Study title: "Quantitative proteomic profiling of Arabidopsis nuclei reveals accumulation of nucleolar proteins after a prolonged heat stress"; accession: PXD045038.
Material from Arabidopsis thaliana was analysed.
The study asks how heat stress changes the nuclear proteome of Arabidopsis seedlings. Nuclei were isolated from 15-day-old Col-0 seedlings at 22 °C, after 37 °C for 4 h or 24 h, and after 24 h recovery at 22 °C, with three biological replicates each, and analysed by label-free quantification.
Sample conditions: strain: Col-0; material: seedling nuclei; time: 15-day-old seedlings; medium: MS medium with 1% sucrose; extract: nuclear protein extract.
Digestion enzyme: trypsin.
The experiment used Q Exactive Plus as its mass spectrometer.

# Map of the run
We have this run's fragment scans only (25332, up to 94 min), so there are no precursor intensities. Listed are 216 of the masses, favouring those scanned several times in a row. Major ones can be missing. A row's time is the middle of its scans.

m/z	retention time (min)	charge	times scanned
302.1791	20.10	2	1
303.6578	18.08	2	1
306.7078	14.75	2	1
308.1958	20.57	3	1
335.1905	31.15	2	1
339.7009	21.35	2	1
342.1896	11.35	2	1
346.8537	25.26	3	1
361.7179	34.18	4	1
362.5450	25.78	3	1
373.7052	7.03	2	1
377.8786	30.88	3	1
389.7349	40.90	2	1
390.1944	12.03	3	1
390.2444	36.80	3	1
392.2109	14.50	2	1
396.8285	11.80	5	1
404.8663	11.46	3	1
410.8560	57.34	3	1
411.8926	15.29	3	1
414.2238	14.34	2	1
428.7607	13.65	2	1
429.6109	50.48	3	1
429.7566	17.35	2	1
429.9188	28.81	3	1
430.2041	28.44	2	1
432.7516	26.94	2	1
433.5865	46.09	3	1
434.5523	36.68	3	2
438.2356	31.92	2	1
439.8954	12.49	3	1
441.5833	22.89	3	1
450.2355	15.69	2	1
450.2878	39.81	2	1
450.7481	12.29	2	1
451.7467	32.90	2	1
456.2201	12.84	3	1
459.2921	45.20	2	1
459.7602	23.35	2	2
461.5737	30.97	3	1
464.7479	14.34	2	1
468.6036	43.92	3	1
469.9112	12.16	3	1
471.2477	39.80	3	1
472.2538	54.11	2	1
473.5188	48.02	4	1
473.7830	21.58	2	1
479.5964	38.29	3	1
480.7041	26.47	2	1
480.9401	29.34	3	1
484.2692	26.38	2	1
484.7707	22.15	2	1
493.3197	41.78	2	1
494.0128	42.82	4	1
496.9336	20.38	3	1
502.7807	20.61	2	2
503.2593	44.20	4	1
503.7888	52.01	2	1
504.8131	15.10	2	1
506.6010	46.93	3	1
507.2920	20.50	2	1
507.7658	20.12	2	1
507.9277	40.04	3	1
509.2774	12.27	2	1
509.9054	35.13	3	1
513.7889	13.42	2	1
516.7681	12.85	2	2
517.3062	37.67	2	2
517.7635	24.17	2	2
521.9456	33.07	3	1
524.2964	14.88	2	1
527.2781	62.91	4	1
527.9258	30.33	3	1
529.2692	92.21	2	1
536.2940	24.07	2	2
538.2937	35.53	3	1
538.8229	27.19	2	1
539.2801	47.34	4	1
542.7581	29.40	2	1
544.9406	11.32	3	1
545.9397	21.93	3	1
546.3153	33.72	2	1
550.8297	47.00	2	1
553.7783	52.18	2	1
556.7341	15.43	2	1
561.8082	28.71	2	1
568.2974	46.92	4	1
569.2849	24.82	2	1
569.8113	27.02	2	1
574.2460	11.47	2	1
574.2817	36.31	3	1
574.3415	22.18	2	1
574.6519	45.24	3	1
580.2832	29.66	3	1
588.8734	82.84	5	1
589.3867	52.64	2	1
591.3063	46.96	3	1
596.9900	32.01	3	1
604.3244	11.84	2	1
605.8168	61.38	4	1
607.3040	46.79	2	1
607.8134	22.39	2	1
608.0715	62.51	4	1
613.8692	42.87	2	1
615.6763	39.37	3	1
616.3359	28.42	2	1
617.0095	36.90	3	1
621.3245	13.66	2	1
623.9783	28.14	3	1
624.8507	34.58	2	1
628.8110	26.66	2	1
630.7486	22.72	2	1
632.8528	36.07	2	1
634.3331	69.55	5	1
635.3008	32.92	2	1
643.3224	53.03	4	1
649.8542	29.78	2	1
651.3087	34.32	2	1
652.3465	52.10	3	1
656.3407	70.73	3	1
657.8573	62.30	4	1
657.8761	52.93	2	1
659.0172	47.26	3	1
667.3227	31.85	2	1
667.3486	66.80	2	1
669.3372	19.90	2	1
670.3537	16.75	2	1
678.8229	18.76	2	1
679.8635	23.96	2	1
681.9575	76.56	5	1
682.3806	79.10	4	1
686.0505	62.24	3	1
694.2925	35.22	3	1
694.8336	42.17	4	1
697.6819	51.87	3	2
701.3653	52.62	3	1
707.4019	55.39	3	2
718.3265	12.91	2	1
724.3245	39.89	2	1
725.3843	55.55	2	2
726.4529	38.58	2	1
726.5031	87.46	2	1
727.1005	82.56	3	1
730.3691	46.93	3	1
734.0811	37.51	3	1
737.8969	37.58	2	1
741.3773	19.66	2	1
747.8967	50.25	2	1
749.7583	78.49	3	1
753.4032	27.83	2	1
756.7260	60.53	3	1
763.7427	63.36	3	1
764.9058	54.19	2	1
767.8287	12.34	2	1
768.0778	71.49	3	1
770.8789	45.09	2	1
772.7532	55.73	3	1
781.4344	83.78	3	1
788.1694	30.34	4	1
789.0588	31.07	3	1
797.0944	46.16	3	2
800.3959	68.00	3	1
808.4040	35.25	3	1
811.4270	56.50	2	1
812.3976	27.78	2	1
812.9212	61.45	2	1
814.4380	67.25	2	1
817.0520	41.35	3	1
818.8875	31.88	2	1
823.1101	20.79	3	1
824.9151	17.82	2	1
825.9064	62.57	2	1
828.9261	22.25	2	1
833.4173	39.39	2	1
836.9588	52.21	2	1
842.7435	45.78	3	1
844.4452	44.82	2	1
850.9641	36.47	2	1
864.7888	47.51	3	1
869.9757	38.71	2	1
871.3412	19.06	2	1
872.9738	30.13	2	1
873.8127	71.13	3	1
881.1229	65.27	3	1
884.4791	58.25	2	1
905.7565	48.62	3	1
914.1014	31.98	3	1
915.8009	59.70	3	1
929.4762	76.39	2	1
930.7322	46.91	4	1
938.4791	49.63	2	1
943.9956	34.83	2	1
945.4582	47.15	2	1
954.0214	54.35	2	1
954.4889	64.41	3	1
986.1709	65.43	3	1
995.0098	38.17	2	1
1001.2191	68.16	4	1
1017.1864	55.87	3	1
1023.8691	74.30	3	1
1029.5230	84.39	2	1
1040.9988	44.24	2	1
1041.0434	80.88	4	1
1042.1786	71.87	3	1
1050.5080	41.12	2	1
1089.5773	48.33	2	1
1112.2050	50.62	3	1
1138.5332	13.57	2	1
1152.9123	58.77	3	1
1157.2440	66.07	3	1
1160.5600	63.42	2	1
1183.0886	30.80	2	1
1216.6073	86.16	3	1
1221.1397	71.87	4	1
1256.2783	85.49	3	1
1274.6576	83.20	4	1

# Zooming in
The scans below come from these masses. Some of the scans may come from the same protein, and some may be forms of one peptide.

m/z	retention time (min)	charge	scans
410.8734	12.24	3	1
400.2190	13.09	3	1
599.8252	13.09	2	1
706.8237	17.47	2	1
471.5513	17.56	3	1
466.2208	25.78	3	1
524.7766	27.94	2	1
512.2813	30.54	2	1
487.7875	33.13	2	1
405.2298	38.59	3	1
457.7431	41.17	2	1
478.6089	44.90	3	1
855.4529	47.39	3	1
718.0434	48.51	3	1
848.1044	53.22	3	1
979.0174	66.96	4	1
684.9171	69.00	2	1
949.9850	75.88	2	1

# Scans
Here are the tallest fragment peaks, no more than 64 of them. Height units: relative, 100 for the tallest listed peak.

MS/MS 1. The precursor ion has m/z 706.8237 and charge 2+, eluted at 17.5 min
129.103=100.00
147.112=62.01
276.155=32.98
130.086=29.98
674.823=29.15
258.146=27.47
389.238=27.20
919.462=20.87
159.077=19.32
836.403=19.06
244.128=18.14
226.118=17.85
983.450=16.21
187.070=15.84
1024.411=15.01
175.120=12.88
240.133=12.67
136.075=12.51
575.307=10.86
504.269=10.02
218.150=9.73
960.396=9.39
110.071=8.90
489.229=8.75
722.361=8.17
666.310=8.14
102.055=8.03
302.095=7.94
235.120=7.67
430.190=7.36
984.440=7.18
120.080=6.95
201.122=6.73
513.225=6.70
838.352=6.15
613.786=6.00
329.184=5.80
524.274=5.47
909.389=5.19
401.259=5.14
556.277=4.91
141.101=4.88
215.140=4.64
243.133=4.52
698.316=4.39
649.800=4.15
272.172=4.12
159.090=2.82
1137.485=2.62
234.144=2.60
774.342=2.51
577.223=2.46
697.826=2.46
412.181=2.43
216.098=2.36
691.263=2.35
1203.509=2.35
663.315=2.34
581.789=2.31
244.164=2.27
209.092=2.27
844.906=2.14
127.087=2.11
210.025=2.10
Peptide candidates: {"DADKM[Oxidation]NFADIEK": 0.99}
Marked peaks:
  147.112 y1+
  276.155 y2+
  389.238 y3+
  504.269 y4+
  575.307 y5+
  722.361 y6+
  836.403 y7+
  983.450 y8+
  556.277 y9++
  613.786 y10++
  187.070 b2+
  302.095 b3+
  430.190 b4+
  577.223 b5+
  691.263 b6+
  838.352 b7+
  909.389 b8+
  1024.411 b9+
  1137.485 b10+
  129.103 y1-H2O+
  130.086 y1-NH3+
  258.146 y2-H2O+
  524.274 y9-CH4SO++
  581.789 y10-CH4SO++
  412.181 b4-H2O+
  513.225 b5-CH4SO+
  774.342 b7-CH4SO+
  960.396 b9-CH4SO+
  159.077 a2+
  674.823 precursor-CH4SO++
  697.826 precursor-H2O++
  698.316 precursor-NH3++
  215.140 internal IE-CO
  243.133 internal IE
  244.128 internal DK
  102.055 immonium E
  120.080 immonium F

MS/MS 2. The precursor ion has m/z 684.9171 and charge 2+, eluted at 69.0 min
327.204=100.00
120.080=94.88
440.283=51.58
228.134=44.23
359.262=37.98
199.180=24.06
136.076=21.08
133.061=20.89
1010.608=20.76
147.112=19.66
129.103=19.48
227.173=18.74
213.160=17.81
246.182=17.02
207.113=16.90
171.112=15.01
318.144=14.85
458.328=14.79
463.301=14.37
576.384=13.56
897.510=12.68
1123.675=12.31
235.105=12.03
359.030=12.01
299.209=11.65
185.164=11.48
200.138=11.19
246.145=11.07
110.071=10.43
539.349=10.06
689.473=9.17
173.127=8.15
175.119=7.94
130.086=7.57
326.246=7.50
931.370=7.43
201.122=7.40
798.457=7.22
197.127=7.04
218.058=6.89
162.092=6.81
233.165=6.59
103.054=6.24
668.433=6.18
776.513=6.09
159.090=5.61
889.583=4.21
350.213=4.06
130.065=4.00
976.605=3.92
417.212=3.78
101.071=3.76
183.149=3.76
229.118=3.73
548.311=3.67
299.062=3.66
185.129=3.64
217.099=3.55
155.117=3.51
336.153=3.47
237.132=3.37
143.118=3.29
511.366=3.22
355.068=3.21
Peptide candidates: {"FSTVIIHVLLLGG": 0.99}
Marked peaks:
  133.061 y2+
  246.145 y3+
  235.105 b2+
  336.153 b3+
  548.311 b5+
  798.457 b7+
  897.510 b8+
  1010.608 b9+
  1123.675 b10+
  228.134 y3-H2O+
  217.099 b2-H2O+
  318.144 b3-H2O+
  417.212 b4-H2O+
  207.113 a2+
  326.246 internal VII
  463.301 internal VIIH
  110.071 immonium H
  120.080 immonium F

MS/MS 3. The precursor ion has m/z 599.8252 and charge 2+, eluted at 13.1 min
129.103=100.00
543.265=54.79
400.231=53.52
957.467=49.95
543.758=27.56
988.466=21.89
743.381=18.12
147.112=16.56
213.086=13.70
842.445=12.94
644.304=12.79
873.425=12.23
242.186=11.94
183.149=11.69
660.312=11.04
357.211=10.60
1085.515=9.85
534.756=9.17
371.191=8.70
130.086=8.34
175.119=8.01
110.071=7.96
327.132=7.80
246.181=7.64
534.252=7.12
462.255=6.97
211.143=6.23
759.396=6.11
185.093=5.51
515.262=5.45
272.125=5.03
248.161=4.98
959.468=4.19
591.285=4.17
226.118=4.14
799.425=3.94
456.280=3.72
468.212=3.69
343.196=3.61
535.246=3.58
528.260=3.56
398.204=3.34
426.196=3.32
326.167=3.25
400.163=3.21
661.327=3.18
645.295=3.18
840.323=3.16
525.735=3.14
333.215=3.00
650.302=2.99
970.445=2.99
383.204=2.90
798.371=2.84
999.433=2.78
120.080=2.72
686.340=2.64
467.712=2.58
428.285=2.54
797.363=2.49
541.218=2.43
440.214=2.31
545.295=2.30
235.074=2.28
Peptide candidates: {"IKDVVEDPQR": 0.99}
Marked peaks:
  175.119 y1+
  400.231 y3+
  515.262 y4+
  644.304 y5+
  743.381 y6+
  842.445 y7+
  957.467 y8+
  242.186 b2+
  357.211 b3+
  456.280 b4+
  799.425 b7+
  383.204 y3-NH3+
  428.285 a4+
  343.196 internal KDV

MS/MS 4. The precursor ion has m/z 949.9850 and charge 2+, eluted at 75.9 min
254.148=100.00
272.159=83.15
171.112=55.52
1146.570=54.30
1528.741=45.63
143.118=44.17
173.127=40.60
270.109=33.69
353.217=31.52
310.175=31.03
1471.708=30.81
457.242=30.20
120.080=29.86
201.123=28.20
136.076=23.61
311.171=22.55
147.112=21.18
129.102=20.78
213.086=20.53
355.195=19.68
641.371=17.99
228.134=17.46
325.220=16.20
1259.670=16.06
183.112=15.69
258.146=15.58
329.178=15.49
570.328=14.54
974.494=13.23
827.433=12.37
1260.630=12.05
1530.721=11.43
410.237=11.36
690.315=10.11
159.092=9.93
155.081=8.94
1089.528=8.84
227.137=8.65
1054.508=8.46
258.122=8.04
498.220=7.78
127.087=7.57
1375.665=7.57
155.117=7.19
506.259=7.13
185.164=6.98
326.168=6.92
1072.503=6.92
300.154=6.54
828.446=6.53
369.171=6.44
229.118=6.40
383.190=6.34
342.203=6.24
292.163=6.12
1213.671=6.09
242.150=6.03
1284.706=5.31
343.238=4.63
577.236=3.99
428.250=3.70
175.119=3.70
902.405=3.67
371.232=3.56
Peptide candidates: {"AVTVGPDIGDFWALFYK": 0.99}
Marked peaks:
  147.112 y1+
  310.175 y2+
  457.242 y3+
  570.328 y4+
  641.371 y5+
  827.433 y6+
  974.494 y7+
  1089.528 y8+
  1146.570 y9+
  1259.670 y10+
  1471.708 y12+
  1528.741 y13+
  171.112 b2+
  272.159 b3+
  371.232 b4+
  428.250 b5+
  129.102 y1-H2O+
  292.163 y2-H2O+
  1072.503 y8-NH3+
  254.148 b3-H2O+
  353.217 b4-H2O+
  410.237 b5-H2O+
  1054.508 b11-H2O+
  143.118 a2+
  127.087 internal GP-CO
  155.081 internal GP
  173.127 internal VT-CO
  183.112 internal VT-H2O
  201.123 internal VT
  213.086 internal PD
  229.118 internal DI
  258.122 internal WA
  258.146 internal TVG
  270.109 internal GPD
  326.168 internal PDI
  355.195 internal TVGP
  383.190 internal GPDI
  498.220 internal PDIGD
  120.080 immonium F
  136.076 immonium Y
  159.092 immonium W

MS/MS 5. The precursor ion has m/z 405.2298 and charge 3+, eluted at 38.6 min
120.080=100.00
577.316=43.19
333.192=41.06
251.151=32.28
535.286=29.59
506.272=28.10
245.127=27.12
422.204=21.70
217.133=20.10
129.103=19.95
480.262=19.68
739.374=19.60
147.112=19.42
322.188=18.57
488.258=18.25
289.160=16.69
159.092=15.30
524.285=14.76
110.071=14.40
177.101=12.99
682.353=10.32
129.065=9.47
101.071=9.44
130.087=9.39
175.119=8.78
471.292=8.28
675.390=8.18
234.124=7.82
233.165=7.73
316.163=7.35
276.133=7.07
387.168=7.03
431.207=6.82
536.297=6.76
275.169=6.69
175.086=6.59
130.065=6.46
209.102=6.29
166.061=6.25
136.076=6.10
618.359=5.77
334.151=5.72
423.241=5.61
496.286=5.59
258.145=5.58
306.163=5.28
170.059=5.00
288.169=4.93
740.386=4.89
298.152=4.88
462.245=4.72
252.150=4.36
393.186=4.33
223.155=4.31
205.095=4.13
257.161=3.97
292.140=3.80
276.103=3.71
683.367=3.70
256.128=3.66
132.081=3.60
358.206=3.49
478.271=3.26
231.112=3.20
Peptide candidates: {"LHATTLPFWK": 0.99}
Marked peaks:
  147.112 y1+
  333.192 y2+
  480.262 y3+
  577.316 y4+
  289.160 y4++
  251.151 b2+
  322.188 b3+
  423.241 b4+
  524.285 b5+
  129.103 y1-H2O+
  130.087 y1-NH3+
  316.163 y2-NH3+
  506.272 b5-H2O+
  223.155 a2+
  496.286 a5+
  209.102 internal HA
  217.133 internal PF-CO
  245.127 internal PF
  431.207 internal PFW
  110.071 immonium H
  120.080 immonium F
  159.092 immonium W

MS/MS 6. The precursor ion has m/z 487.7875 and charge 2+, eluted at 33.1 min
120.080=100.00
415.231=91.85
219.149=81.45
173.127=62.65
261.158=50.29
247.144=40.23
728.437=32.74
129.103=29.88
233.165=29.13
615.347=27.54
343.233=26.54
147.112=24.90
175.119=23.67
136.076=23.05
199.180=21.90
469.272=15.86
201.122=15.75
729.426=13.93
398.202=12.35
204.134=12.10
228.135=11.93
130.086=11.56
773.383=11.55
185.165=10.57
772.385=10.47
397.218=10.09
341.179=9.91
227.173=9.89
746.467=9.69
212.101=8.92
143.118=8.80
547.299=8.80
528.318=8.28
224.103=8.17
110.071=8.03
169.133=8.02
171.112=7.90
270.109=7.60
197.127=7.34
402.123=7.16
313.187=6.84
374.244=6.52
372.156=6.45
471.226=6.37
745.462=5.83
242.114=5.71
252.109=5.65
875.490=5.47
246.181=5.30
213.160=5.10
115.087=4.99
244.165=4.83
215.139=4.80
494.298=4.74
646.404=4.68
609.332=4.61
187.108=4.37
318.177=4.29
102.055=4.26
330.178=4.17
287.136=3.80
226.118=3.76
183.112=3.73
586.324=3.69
Peptide candidates: {"VFLSIPNGK": 0.99}
Marked peaks:
  147.112 y1+
  204.134 y2+
  318.177 y3+
  415.231 y4+
  528.318 y5+
  615.347 y6+
  728.437 y7+
  875.490 y8+
  247.144 b2+
  129.103 y1-H2O+
  130.086 y1-NH3+
  187.108 y2-NH3+
  397.218 y4-H2O+
  398.202 y4-NH3+
  219.149 a2+
  173.127 internal LS-CO
  183.112 internal LS-H2O
  201.122 internal LS
  212.101 internal PN
  233.165 internal FL-CO
  261.158 internal FL
  120.080 immonium F

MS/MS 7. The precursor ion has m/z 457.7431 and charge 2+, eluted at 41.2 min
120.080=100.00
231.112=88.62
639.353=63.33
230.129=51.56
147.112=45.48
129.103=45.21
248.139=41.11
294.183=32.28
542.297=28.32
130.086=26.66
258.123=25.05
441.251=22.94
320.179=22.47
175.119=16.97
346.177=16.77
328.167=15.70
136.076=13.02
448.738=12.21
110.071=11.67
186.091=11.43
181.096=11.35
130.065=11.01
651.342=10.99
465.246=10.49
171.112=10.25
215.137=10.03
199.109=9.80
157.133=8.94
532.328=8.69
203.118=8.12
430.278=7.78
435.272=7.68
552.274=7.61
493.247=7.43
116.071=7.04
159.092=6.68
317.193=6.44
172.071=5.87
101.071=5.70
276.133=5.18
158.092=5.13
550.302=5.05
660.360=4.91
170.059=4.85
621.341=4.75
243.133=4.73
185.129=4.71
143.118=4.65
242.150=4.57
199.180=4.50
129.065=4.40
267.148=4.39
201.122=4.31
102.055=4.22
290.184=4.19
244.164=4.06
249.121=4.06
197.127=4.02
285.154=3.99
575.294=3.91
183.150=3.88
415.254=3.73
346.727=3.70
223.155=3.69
Peptide candidates: {"QFPTFFK": 0.99}
Marked peaks:
  147.112 y1+
  294.183 y2+
  441.251 y3+
  542.297 y4+
  639.353 y5+
  320.179 y5++
  276.133 b2+
  129.103 y1-H2O+
  130.086 y1-NH3+
  621.341 y5-H2O+
  258.123 b2-H2O+
  101.071 a1+
  248.139 a2+
  448.738 precursor-H2O++
  171.112 internal PT-CO
  181.096 internal PT-H2O
  199.109 internal PT
  328.167 internal FPT-H2O
  346.177 internal FPT
  493.247 internal FPTF
  120.080 immonium F

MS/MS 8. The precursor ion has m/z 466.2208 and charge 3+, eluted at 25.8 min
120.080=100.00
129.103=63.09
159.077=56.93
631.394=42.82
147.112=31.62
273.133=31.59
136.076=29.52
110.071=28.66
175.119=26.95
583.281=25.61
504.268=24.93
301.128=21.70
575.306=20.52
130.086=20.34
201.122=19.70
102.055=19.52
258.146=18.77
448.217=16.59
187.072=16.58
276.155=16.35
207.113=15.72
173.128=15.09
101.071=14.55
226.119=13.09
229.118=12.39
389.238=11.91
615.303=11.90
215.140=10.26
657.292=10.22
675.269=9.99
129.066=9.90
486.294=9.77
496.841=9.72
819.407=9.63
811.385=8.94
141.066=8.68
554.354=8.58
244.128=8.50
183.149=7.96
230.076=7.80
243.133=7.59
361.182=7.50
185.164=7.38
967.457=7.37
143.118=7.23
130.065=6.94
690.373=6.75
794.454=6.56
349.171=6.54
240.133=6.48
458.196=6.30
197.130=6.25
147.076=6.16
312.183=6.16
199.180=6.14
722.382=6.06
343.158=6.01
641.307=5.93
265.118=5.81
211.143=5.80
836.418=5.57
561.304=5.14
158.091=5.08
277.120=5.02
Compared with scan 1, this peptide measures about 15.99 Da lighter. Recurring here: scan 1's b2+, y1+, y2+, y3+, y4+, y5+ and y7+. Moved by the same mass: scan 1's b6+ to 675.269, y8+ to 967.457.
Peptide candidates: {"DADKMNFADIEK": 0.99}
Marked peaks:
  147.112 y1+
  276.155 y2+
  389.238 y3+
  504.268 y4+
  575.306 y5+
  722.382 y6+
  836.418 y7+
  967.457 y8+
  641.307 y11++
  187.072 b2+
  675.269 b6+
  129.103 y1-H2O+
  130.086 y1-NH3+
  258.146 y2-H2O+
  244.128 y4-NH3++
  159.077 a2+
  102.055 immonium E
  120.080 immonium F

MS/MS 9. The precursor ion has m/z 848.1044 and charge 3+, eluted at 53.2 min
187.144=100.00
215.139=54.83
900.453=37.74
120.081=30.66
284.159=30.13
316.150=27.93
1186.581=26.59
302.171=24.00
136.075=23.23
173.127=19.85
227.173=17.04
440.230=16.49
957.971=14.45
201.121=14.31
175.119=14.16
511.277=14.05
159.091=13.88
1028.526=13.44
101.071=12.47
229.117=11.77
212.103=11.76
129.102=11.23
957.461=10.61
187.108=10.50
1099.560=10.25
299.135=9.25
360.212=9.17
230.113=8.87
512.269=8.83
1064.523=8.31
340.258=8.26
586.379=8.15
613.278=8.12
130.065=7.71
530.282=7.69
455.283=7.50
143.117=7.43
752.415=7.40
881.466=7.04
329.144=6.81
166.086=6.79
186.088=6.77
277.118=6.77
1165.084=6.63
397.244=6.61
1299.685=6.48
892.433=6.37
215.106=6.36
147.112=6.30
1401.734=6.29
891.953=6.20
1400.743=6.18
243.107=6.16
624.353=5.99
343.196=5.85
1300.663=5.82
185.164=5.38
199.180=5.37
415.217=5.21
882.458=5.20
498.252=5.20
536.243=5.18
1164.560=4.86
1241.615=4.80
Peptide candidates: {"TLSIDVNPNSTTISAFEQLAHQR": 0.99}
Marked peaks:
  175.119 y1+
  440.230 y3+
  511.277 y4+
  624.353 y5+
  752.415 y6+
  881.466 y7+
  1028.526 y8+
  1099.560 y9+
  1186.581 y10+
  1299.685 y11+
  1400.743 y12+
  900.453 y16++
  957.461 y17++
  1064.523 y19++
  1164.560 y21++
  215.139 b2+
  302.171 b3+
  530.282 b5+
  891.953 y16-NH3++
  284.159 b3-H2O+
  397.244 b4-H2O+
  512.269 b5-H2O+
  187.144 a2+
  173.127 internal LS-CO
  201.121 internal LS
  212.103 internal NP
  229.117 internal ID
  277.118 internal FE
  299.135 internal PNS
  316.150 internal SID
  329.144 internal DVN
  415.217 internal SIDV
  101.071 immonium Q
  120.081 immonium F
  957.971 y17++ isotope
  1401.734 y12+ isotope

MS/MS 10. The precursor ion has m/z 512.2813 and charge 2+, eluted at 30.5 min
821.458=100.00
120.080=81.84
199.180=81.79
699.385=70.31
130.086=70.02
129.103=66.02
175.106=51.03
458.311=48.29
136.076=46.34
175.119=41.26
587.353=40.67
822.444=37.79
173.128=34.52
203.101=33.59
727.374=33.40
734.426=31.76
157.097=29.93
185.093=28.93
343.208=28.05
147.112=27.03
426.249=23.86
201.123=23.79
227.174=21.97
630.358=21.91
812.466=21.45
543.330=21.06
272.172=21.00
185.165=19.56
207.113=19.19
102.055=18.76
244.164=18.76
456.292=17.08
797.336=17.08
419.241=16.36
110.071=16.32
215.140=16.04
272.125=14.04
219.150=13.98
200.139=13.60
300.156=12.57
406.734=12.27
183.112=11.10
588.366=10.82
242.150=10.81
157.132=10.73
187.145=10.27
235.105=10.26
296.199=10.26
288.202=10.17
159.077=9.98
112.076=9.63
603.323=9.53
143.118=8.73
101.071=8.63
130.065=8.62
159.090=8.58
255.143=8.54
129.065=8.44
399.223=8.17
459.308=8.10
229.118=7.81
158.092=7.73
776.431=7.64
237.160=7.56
Peptide candidates: {"TTSFEGIIR": 0.99}
Marked peaks:
  175.119 y1+
  288.202 y2+
  458.311 y4+
  587.353 y5+
  734.426 y6+
  821.458 y7+
  203.101 b2+
  158.092 y1-NH3+
  185.093 b2-H2O+
  272.125 b3-H2O+
  175.106 a2+
  300.156 internal EGI
  102.055 immonium E
  120.080 immonium F

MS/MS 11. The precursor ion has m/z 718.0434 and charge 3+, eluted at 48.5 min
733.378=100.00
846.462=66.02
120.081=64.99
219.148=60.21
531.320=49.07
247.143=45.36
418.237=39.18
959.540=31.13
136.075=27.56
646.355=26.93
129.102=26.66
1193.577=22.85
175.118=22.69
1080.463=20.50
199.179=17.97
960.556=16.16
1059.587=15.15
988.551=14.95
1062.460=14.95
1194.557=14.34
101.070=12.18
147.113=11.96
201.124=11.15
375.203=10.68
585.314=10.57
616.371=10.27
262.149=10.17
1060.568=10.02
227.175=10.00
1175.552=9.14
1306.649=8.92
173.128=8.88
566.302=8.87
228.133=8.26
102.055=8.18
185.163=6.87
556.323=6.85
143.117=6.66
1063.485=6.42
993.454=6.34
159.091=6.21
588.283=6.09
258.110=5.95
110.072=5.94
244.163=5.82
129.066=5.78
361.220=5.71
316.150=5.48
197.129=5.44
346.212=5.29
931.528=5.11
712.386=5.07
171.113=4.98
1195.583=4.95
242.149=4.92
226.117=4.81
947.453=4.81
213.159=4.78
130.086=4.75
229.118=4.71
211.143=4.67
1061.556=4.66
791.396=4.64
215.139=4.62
Peptide candidates: {"VFVDSKDSDSILLSDLGVSR": 0.99}
Marked peaks:
  175.118 y1+
  262.149 y2+
  361.220 y3+
  418.237 y4+
  531.320 y5+
  646.355 y6+
  733.378 y7+
  846.462 y8+
  959.540 y9+
  247.143 b2+
  346.212 b3+
  791.396 b7+
  993.454 b9+
  1080.463 b10+
  1193.577 b11+
  1306.649 b12+
  1062.460 b10-H2O+
  1175.552 b11-H2O+
  588.283 b11-H2O++
  219.148 a2+
  143.117 internal LG-CO
  171.113 internal LG
  173.128 internal SI-CO
  199.179 internal IL-CO
  201.124 internal SI
  227.175 internal IL
  229.118 internal DL
  316.150 internal DSI
  120.081 immonium F

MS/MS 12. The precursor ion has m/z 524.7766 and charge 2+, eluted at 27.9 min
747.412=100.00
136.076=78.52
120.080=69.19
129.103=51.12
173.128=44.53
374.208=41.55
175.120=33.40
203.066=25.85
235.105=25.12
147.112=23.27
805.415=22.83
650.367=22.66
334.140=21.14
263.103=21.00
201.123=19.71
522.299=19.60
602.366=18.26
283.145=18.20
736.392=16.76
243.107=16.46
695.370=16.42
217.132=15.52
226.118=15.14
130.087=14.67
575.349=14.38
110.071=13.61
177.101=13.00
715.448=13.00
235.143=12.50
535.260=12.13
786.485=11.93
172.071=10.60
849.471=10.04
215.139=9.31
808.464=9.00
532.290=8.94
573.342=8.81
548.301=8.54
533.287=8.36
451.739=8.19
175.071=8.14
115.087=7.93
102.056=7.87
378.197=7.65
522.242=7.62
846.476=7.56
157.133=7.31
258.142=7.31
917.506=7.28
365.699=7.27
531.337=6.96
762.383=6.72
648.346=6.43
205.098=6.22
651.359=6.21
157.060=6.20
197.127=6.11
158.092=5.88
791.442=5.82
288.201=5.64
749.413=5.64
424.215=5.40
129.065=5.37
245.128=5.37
Peptide candidates: {"SDVPQSFLR": 0.99}
Marked peaks:
  175.120 y1+
  288.201 y2+
  522.299 y4+
  650.367 y5+
  747.412 y6+
  374.208 y6++
  846.476 y7+
  203.066 b2+
  158.092 y1-NH3+
  365.699 y6-NH3++
  175.071 a2+
  120.080 immonium F

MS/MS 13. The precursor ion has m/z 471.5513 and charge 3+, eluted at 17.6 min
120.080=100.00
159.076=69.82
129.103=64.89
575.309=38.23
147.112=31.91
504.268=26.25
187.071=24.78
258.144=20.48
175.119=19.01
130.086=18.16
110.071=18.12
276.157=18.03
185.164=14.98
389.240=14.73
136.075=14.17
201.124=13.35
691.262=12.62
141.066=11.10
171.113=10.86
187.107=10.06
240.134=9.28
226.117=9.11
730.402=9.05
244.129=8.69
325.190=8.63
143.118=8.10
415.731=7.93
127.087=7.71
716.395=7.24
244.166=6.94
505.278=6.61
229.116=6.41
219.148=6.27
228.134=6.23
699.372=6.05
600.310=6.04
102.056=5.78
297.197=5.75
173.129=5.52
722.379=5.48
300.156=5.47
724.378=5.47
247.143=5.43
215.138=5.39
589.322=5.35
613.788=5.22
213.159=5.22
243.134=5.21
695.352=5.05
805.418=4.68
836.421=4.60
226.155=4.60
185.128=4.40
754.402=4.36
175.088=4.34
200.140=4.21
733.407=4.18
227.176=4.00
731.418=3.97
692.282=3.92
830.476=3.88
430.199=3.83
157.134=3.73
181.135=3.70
Same neutral mass as scan 1, in a different charge state and at about the same time. The peaks in common include scan 1's b6+, y1+, y2+, y3+, y4+, y5+, y7+ and y10++.
Peptide candidates: {"DADKM[Oxidation]NFADIEK": 0.99}
Marked peaks:
  147.112 y1+
  276.157 y2+
  389.240 y3+
  504.268 y4+
  575.309 y5+
  722.379 y6+
  836.421 y7+
  613.788 y10++
  187.071 b2+
  430.199 b4+
  691.262 b6+
  129.103 y1-H2O+
  130.086 y1-NH3+
  258.144 y2-H2O+
  159.076 a2+
  215.138 internal IE-CO
  243.134 internal IE
  244.129 internal DK
  300.156 internal ADI
  102.056 immonium E
  120.080 immonium F

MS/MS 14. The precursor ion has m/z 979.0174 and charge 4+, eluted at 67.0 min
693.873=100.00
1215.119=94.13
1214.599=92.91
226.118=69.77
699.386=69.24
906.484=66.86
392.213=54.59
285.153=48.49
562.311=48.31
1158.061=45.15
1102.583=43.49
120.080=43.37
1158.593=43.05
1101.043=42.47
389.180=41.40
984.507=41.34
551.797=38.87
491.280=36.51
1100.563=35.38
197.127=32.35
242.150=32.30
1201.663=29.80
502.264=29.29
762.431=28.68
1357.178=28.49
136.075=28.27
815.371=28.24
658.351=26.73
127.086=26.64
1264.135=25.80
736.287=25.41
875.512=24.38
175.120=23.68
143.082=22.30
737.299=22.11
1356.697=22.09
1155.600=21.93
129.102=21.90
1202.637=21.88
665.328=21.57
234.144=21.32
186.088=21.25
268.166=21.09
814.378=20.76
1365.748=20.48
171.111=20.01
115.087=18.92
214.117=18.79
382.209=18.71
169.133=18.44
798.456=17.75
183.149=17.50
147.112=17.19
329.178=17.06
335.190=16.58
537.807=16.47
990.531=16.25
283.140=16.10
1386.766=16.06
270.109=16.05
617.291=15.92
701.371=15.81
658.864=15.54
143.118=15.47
Peptide candidates: {"AAVSALQHQPVVNAVIDGDDIIYRDYVDISIAVGTSK": 0.99}
Marked peaks:
  147.112 y1+
  234.144 y2+
  335.190 y3+
  392.213 y4+
  491.280 y5+
  562.311 y6+
  762.431 y8+
  875.512 y9+
  990.531 y10+
  1100.563 y20++
  1158.061 y21++
  1214.599 y22++
  1264.135 y23++
  1356.697 y25++
  143.082 b2+
  242.150 b3+
  329.178 b4+
  906.484 b9+
  502.264 b10++
  1102.583 b11+
  551.797 b11++
  1201.663 b12+
  658.351 b13++
  1386.766 b14+
  693.873 b14++
  129.102 y1-H2O+
  382.209 b5-H2O+
  115.087 a2+
  143.118 internal AV-CO
  169.133 internal PV-CO
  171.111 internal AV
  186.088 internal NA
  197.127 internal PV
  214.117 internal VN
  226.118 internal QP
  285.153 internal VNA
  136.075 immonium Y

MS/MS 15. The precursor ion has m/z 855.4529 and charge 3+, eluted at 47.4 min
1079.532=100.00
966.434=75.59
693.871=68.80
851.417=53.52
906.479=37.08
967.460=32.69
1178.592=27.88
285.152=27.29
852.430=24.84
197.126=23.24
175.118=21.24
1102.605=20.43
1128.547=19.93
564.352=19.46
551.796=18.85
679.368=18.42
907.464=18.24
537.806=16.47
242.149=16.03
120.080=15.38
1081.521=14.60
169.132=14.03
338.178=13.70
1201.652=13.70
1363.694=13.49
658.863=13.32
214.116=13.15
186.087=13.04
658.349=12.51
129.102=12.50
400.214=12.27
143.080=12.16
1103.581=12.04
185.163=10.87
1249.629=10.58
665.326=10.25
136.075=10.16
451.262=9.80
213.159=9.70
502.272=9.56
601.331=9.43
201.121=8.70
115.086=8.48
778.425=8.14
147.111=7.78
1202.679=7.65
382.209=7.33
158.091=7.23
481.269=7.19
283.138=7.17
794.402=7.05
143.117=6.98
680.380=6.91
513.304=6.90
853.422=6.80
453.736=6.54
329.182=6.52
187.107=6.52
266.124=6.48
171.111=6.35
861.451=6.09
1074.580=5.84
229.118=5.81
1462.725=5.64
Relative to scan 14, this peptide measures about 1348.70 Da lighter. The peaks in common include that scan's b4+, b9+, b10++, b11+, b11++, b12+, b13++ and b14++.
Peptide candidates: {"AAVSALQHQPVVNAVIDGDDIIYR": 0.99}
Marked peaks:
  175.118 y1+
  338.178 y2+
  451.262 y3+
  564.352 y4+
  679.368 y5+
  794.402 y6+
  851.417 y7+
  966.434 y8+
  1079.532 y9+
  1178.592 y10+
  1249.629 y11+
  1363.694 y12+
  1462.725 y13+
  143.080 b2+
  242.149 b3+
  329.182 b4+
  400.214 b5+
  513.304 b6+
  778.425 b8+
  906.479 b9+
  453.736 b9++
  502.272 b10++
  1102.605 b11+
  551.796 b11++
  1201.652 b12+
  601.331 b12++
  658.349 b13++
  693.871 b14++
  158.091 y1-NH3+
  382.209 b5-H2O+
  115.086 a2+
  143.117 internal AV-CO
  169.132 internal PV-CO
  171.111 internal AV
  185.163 internal VI-CO
  186.087 internal NA
  187.107 internal VS
  197.126 internal PV
  201.121 internal ID-CO
  213.159 internal VI
  214.116 internal VN
  229.118 internal ID
  266.124 internal QH
  285.152 internal VNA
  481.269 internal PVVNA
  136.075 immonium Y

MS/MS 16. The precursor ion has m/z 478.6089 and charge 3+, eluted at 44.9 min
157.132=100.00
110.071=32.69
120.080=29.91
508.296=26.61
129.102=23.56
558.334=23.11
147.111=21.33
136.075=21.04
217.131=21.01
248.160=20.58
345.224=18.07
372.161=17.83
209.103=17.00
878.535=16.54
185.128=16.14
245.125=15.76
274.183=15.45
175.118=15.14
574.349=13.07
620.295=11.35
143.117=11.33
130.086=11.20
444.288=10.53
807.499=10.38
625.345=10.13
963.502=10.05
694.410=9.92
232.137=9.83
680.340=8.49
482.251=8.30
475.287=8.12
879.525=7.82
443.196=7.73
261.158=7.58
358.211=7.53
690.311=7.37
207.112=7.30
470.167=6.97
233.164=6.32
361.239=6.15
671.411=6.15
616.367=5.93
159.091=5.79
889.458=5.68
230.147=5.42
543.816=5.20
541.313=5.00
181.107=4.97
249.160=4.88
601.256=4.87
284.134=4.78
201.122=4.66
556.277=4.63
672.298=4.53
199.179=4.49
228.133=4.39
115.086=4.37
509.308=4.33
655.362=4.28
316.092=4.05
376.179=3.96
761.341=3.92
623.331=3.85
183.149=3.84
Peptide candidates: {"AIYAHALSVFLTK": 0.99}
Marked peaks:
  147.111 y1+
  248.160 y2+
  361.239 y3+
  694.410 y6+
  807.499 y7+
  878.535 y8+
  508.296 y9++
  543.816 y10++
  625.345 y11++
  185.128 b2+
  556.277 b5+
  129.102 y1-H2O+
  130.086 y1-NH3+
  230.147 y2-H2O+
  157.132 a2+
  181.107 internal AH-CO
  201.122 internal LS
  209.103 internal AH
  233.164 internal FL-CO
  261.158 internal FL
  110.071 immonium H
  120.080 immonium F
  136.075 immonium Y
Apparently also in the isolation window: EGM[Oxidation]ATLAALNVLGR/3 at m/z 477.92, with y1+ 175.118, y2+ 232.137, y3+ 345.224, y4+ 444.288, y5+ 558.334, y6+ 671.411, b7+ 690.311, b8+ 761.341

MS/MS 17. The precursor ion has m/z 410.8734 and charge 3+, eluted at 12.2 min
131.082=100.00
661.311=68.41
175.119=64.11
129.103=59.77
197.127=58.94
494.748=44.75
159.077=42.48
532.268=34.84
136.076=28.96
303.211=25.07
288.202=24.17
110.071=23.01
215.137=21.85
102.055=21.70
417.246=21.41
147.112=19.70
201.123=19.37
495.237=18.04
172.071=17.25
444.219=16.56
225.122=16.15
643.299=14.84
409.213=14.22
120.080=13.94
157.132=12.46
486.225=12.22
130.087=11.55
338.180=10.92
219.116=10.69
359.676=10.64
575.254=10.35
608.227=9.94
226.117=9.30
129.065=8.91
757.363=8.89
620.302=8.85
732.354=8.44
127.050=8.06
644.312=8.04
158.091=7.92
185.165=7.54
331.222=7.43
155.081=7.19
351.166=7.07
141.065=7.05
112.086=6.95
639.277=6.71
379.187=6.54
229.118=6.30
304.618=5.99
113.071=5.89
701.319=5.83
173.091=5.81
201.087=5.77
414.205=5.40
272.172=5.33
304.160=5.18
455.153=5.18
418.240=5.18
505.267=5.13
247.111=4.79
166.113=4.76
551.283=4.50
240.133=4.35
Peptide candidates: {"ELGNVEEERR": 0.99}
Marked peaks:
  175.119 y1+
  331.222 y2+
  166.113 y2++
  359.676 y5++
  409.213 y6++
  494.748 y8++
  551.283 y9++
  414.205 b4+
  158.091 y1-NH3+
  701.319 y5-NH3+
  351.166 y5-NH3++
  486.225 y8-NH3++
  225.122 b2-H2O+
  102.055 a1+
  215.137 a2+
  112.086 immonium R-NH3

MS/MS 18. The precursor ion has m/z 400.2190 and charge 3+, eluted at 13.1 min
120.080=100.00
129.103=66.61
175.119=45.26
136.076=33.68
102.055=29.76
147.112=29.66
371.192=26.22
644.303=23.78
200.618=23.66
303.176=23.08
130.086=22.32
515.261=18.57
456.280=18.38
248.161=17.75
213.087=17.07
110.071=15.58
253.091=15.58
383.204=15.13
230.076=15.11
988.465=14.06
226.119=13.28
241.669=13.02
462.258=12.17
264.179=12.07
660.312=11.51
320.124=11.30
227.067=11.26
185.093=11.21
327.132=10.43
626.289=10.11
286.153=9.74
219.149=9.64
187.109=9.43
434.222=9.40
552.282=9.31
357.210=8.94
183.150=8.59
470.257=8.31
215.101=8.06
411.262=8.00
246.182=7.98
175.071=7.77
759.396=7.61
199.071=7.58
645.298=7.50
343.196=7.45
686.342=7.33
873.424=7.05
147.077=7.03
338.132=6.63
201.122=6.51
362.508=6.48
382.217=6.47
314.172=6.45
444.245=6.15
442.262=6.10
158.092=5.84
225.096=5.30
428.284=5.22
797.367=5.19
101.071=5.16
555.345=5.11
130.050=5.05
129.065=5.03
Same neutral mass as scan 3, at another charge and at about the same time. Recurring here: that scan's b3+, b4+, y1+, y4+ and y5+.
Peptide candidates: {"IKDVVEDPQR": 0.98}
Marked peaks:
  175.119 y1+
  303.176 y2+
  200.618 y3++
  515.261 y4+
  644.303 y5+
  357.210 b3+
  456.280 b4+
  555.345 b5+
  158.092 y1-NH3+
  286.153 y2-NH3+
  382.217 y3-H2O+
  383.204 y3-NH3+
  626.289 y5-H2O+
  428.284 a4+
  314.172 internal DVV
  343.196 internal KDV
  442.262 internal KDVV
  101.071 immonium Q
  102.055 immonium E

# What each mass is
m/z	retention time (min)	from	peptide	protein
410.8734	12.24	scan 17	ELGNVEEERR	STA1
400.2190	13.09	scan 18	IKDVVEDPQR	At5g55070
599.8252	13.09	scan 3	IKDVVEDPQR	At5g55070
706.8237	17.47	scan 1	DADKM[Oxidation]NFADIEK	At5g55070
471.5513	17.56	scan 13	DADKM[Oxidation]NFADIEK	At5g55070
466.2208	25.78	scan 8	DADKMNFADIEK	At5g55070
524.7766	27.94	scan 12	SDVPQSFLR	STA1
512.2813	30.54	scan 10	TTSFEGIIR	At5g10830 (Q9LEV6)
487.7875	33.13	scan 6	VFLSIPNGK	STA1
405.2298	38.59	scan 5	LHATTLPFWK	At5g10830 (Q9LEV6)
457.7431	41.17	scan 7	QFPTFFK	STA1
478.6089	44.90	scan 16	AIYAHALSVFLTK	STA1
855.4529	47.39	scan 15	AAVSALQHQPVVNAVIDGDDIIYR	At5g55070 (or a close relative)
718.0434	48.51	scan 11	VFVDSKDSDSILLSDLGVSR	STA1
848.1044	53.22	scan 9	TLSIDVNPNSTTISAFEQLAHQR	STA1
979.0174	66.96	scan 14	AAVSALQHQPVVNAVIDGDDIIYRDYVDISIAVGTSK	At5g55070 (or a close relative)
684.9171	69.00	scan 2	FSTVIIHVLLLGG	STA1
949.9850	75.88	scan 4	AVTVGPDIGDFWALFYK	STA1

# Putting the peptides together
- Scans 1, 3, 8, 13, 14, 15 and 18: 4 peptides of Dihydrolipoyllysine-residue succinyltransferase component of 2-oxoglutarate dehydrogenase complex 1, mitochondrial (At5g55070, Q9FLQ4). These scans cover residues 300-336, 345-356 and 450-459 of its 464 residues. 2 of the peptides could also come from a close relative.
- Scans 2, 4, 6, 7, 9, 11, 12, 16 and 17: 9 peptides of Protein STABILIZED1 (STA1, Q9ZT71). These scans cover residues 2-42, 53-85, 646-658, 772-781, 789-795 and 952-968 of its 1029 residues.
- Scans 5 and 10: 2 peptides of At5g10830 (At5g10830, Q9LEV6). These scans cover residues 154-163 and 200-208 of its 261 residues.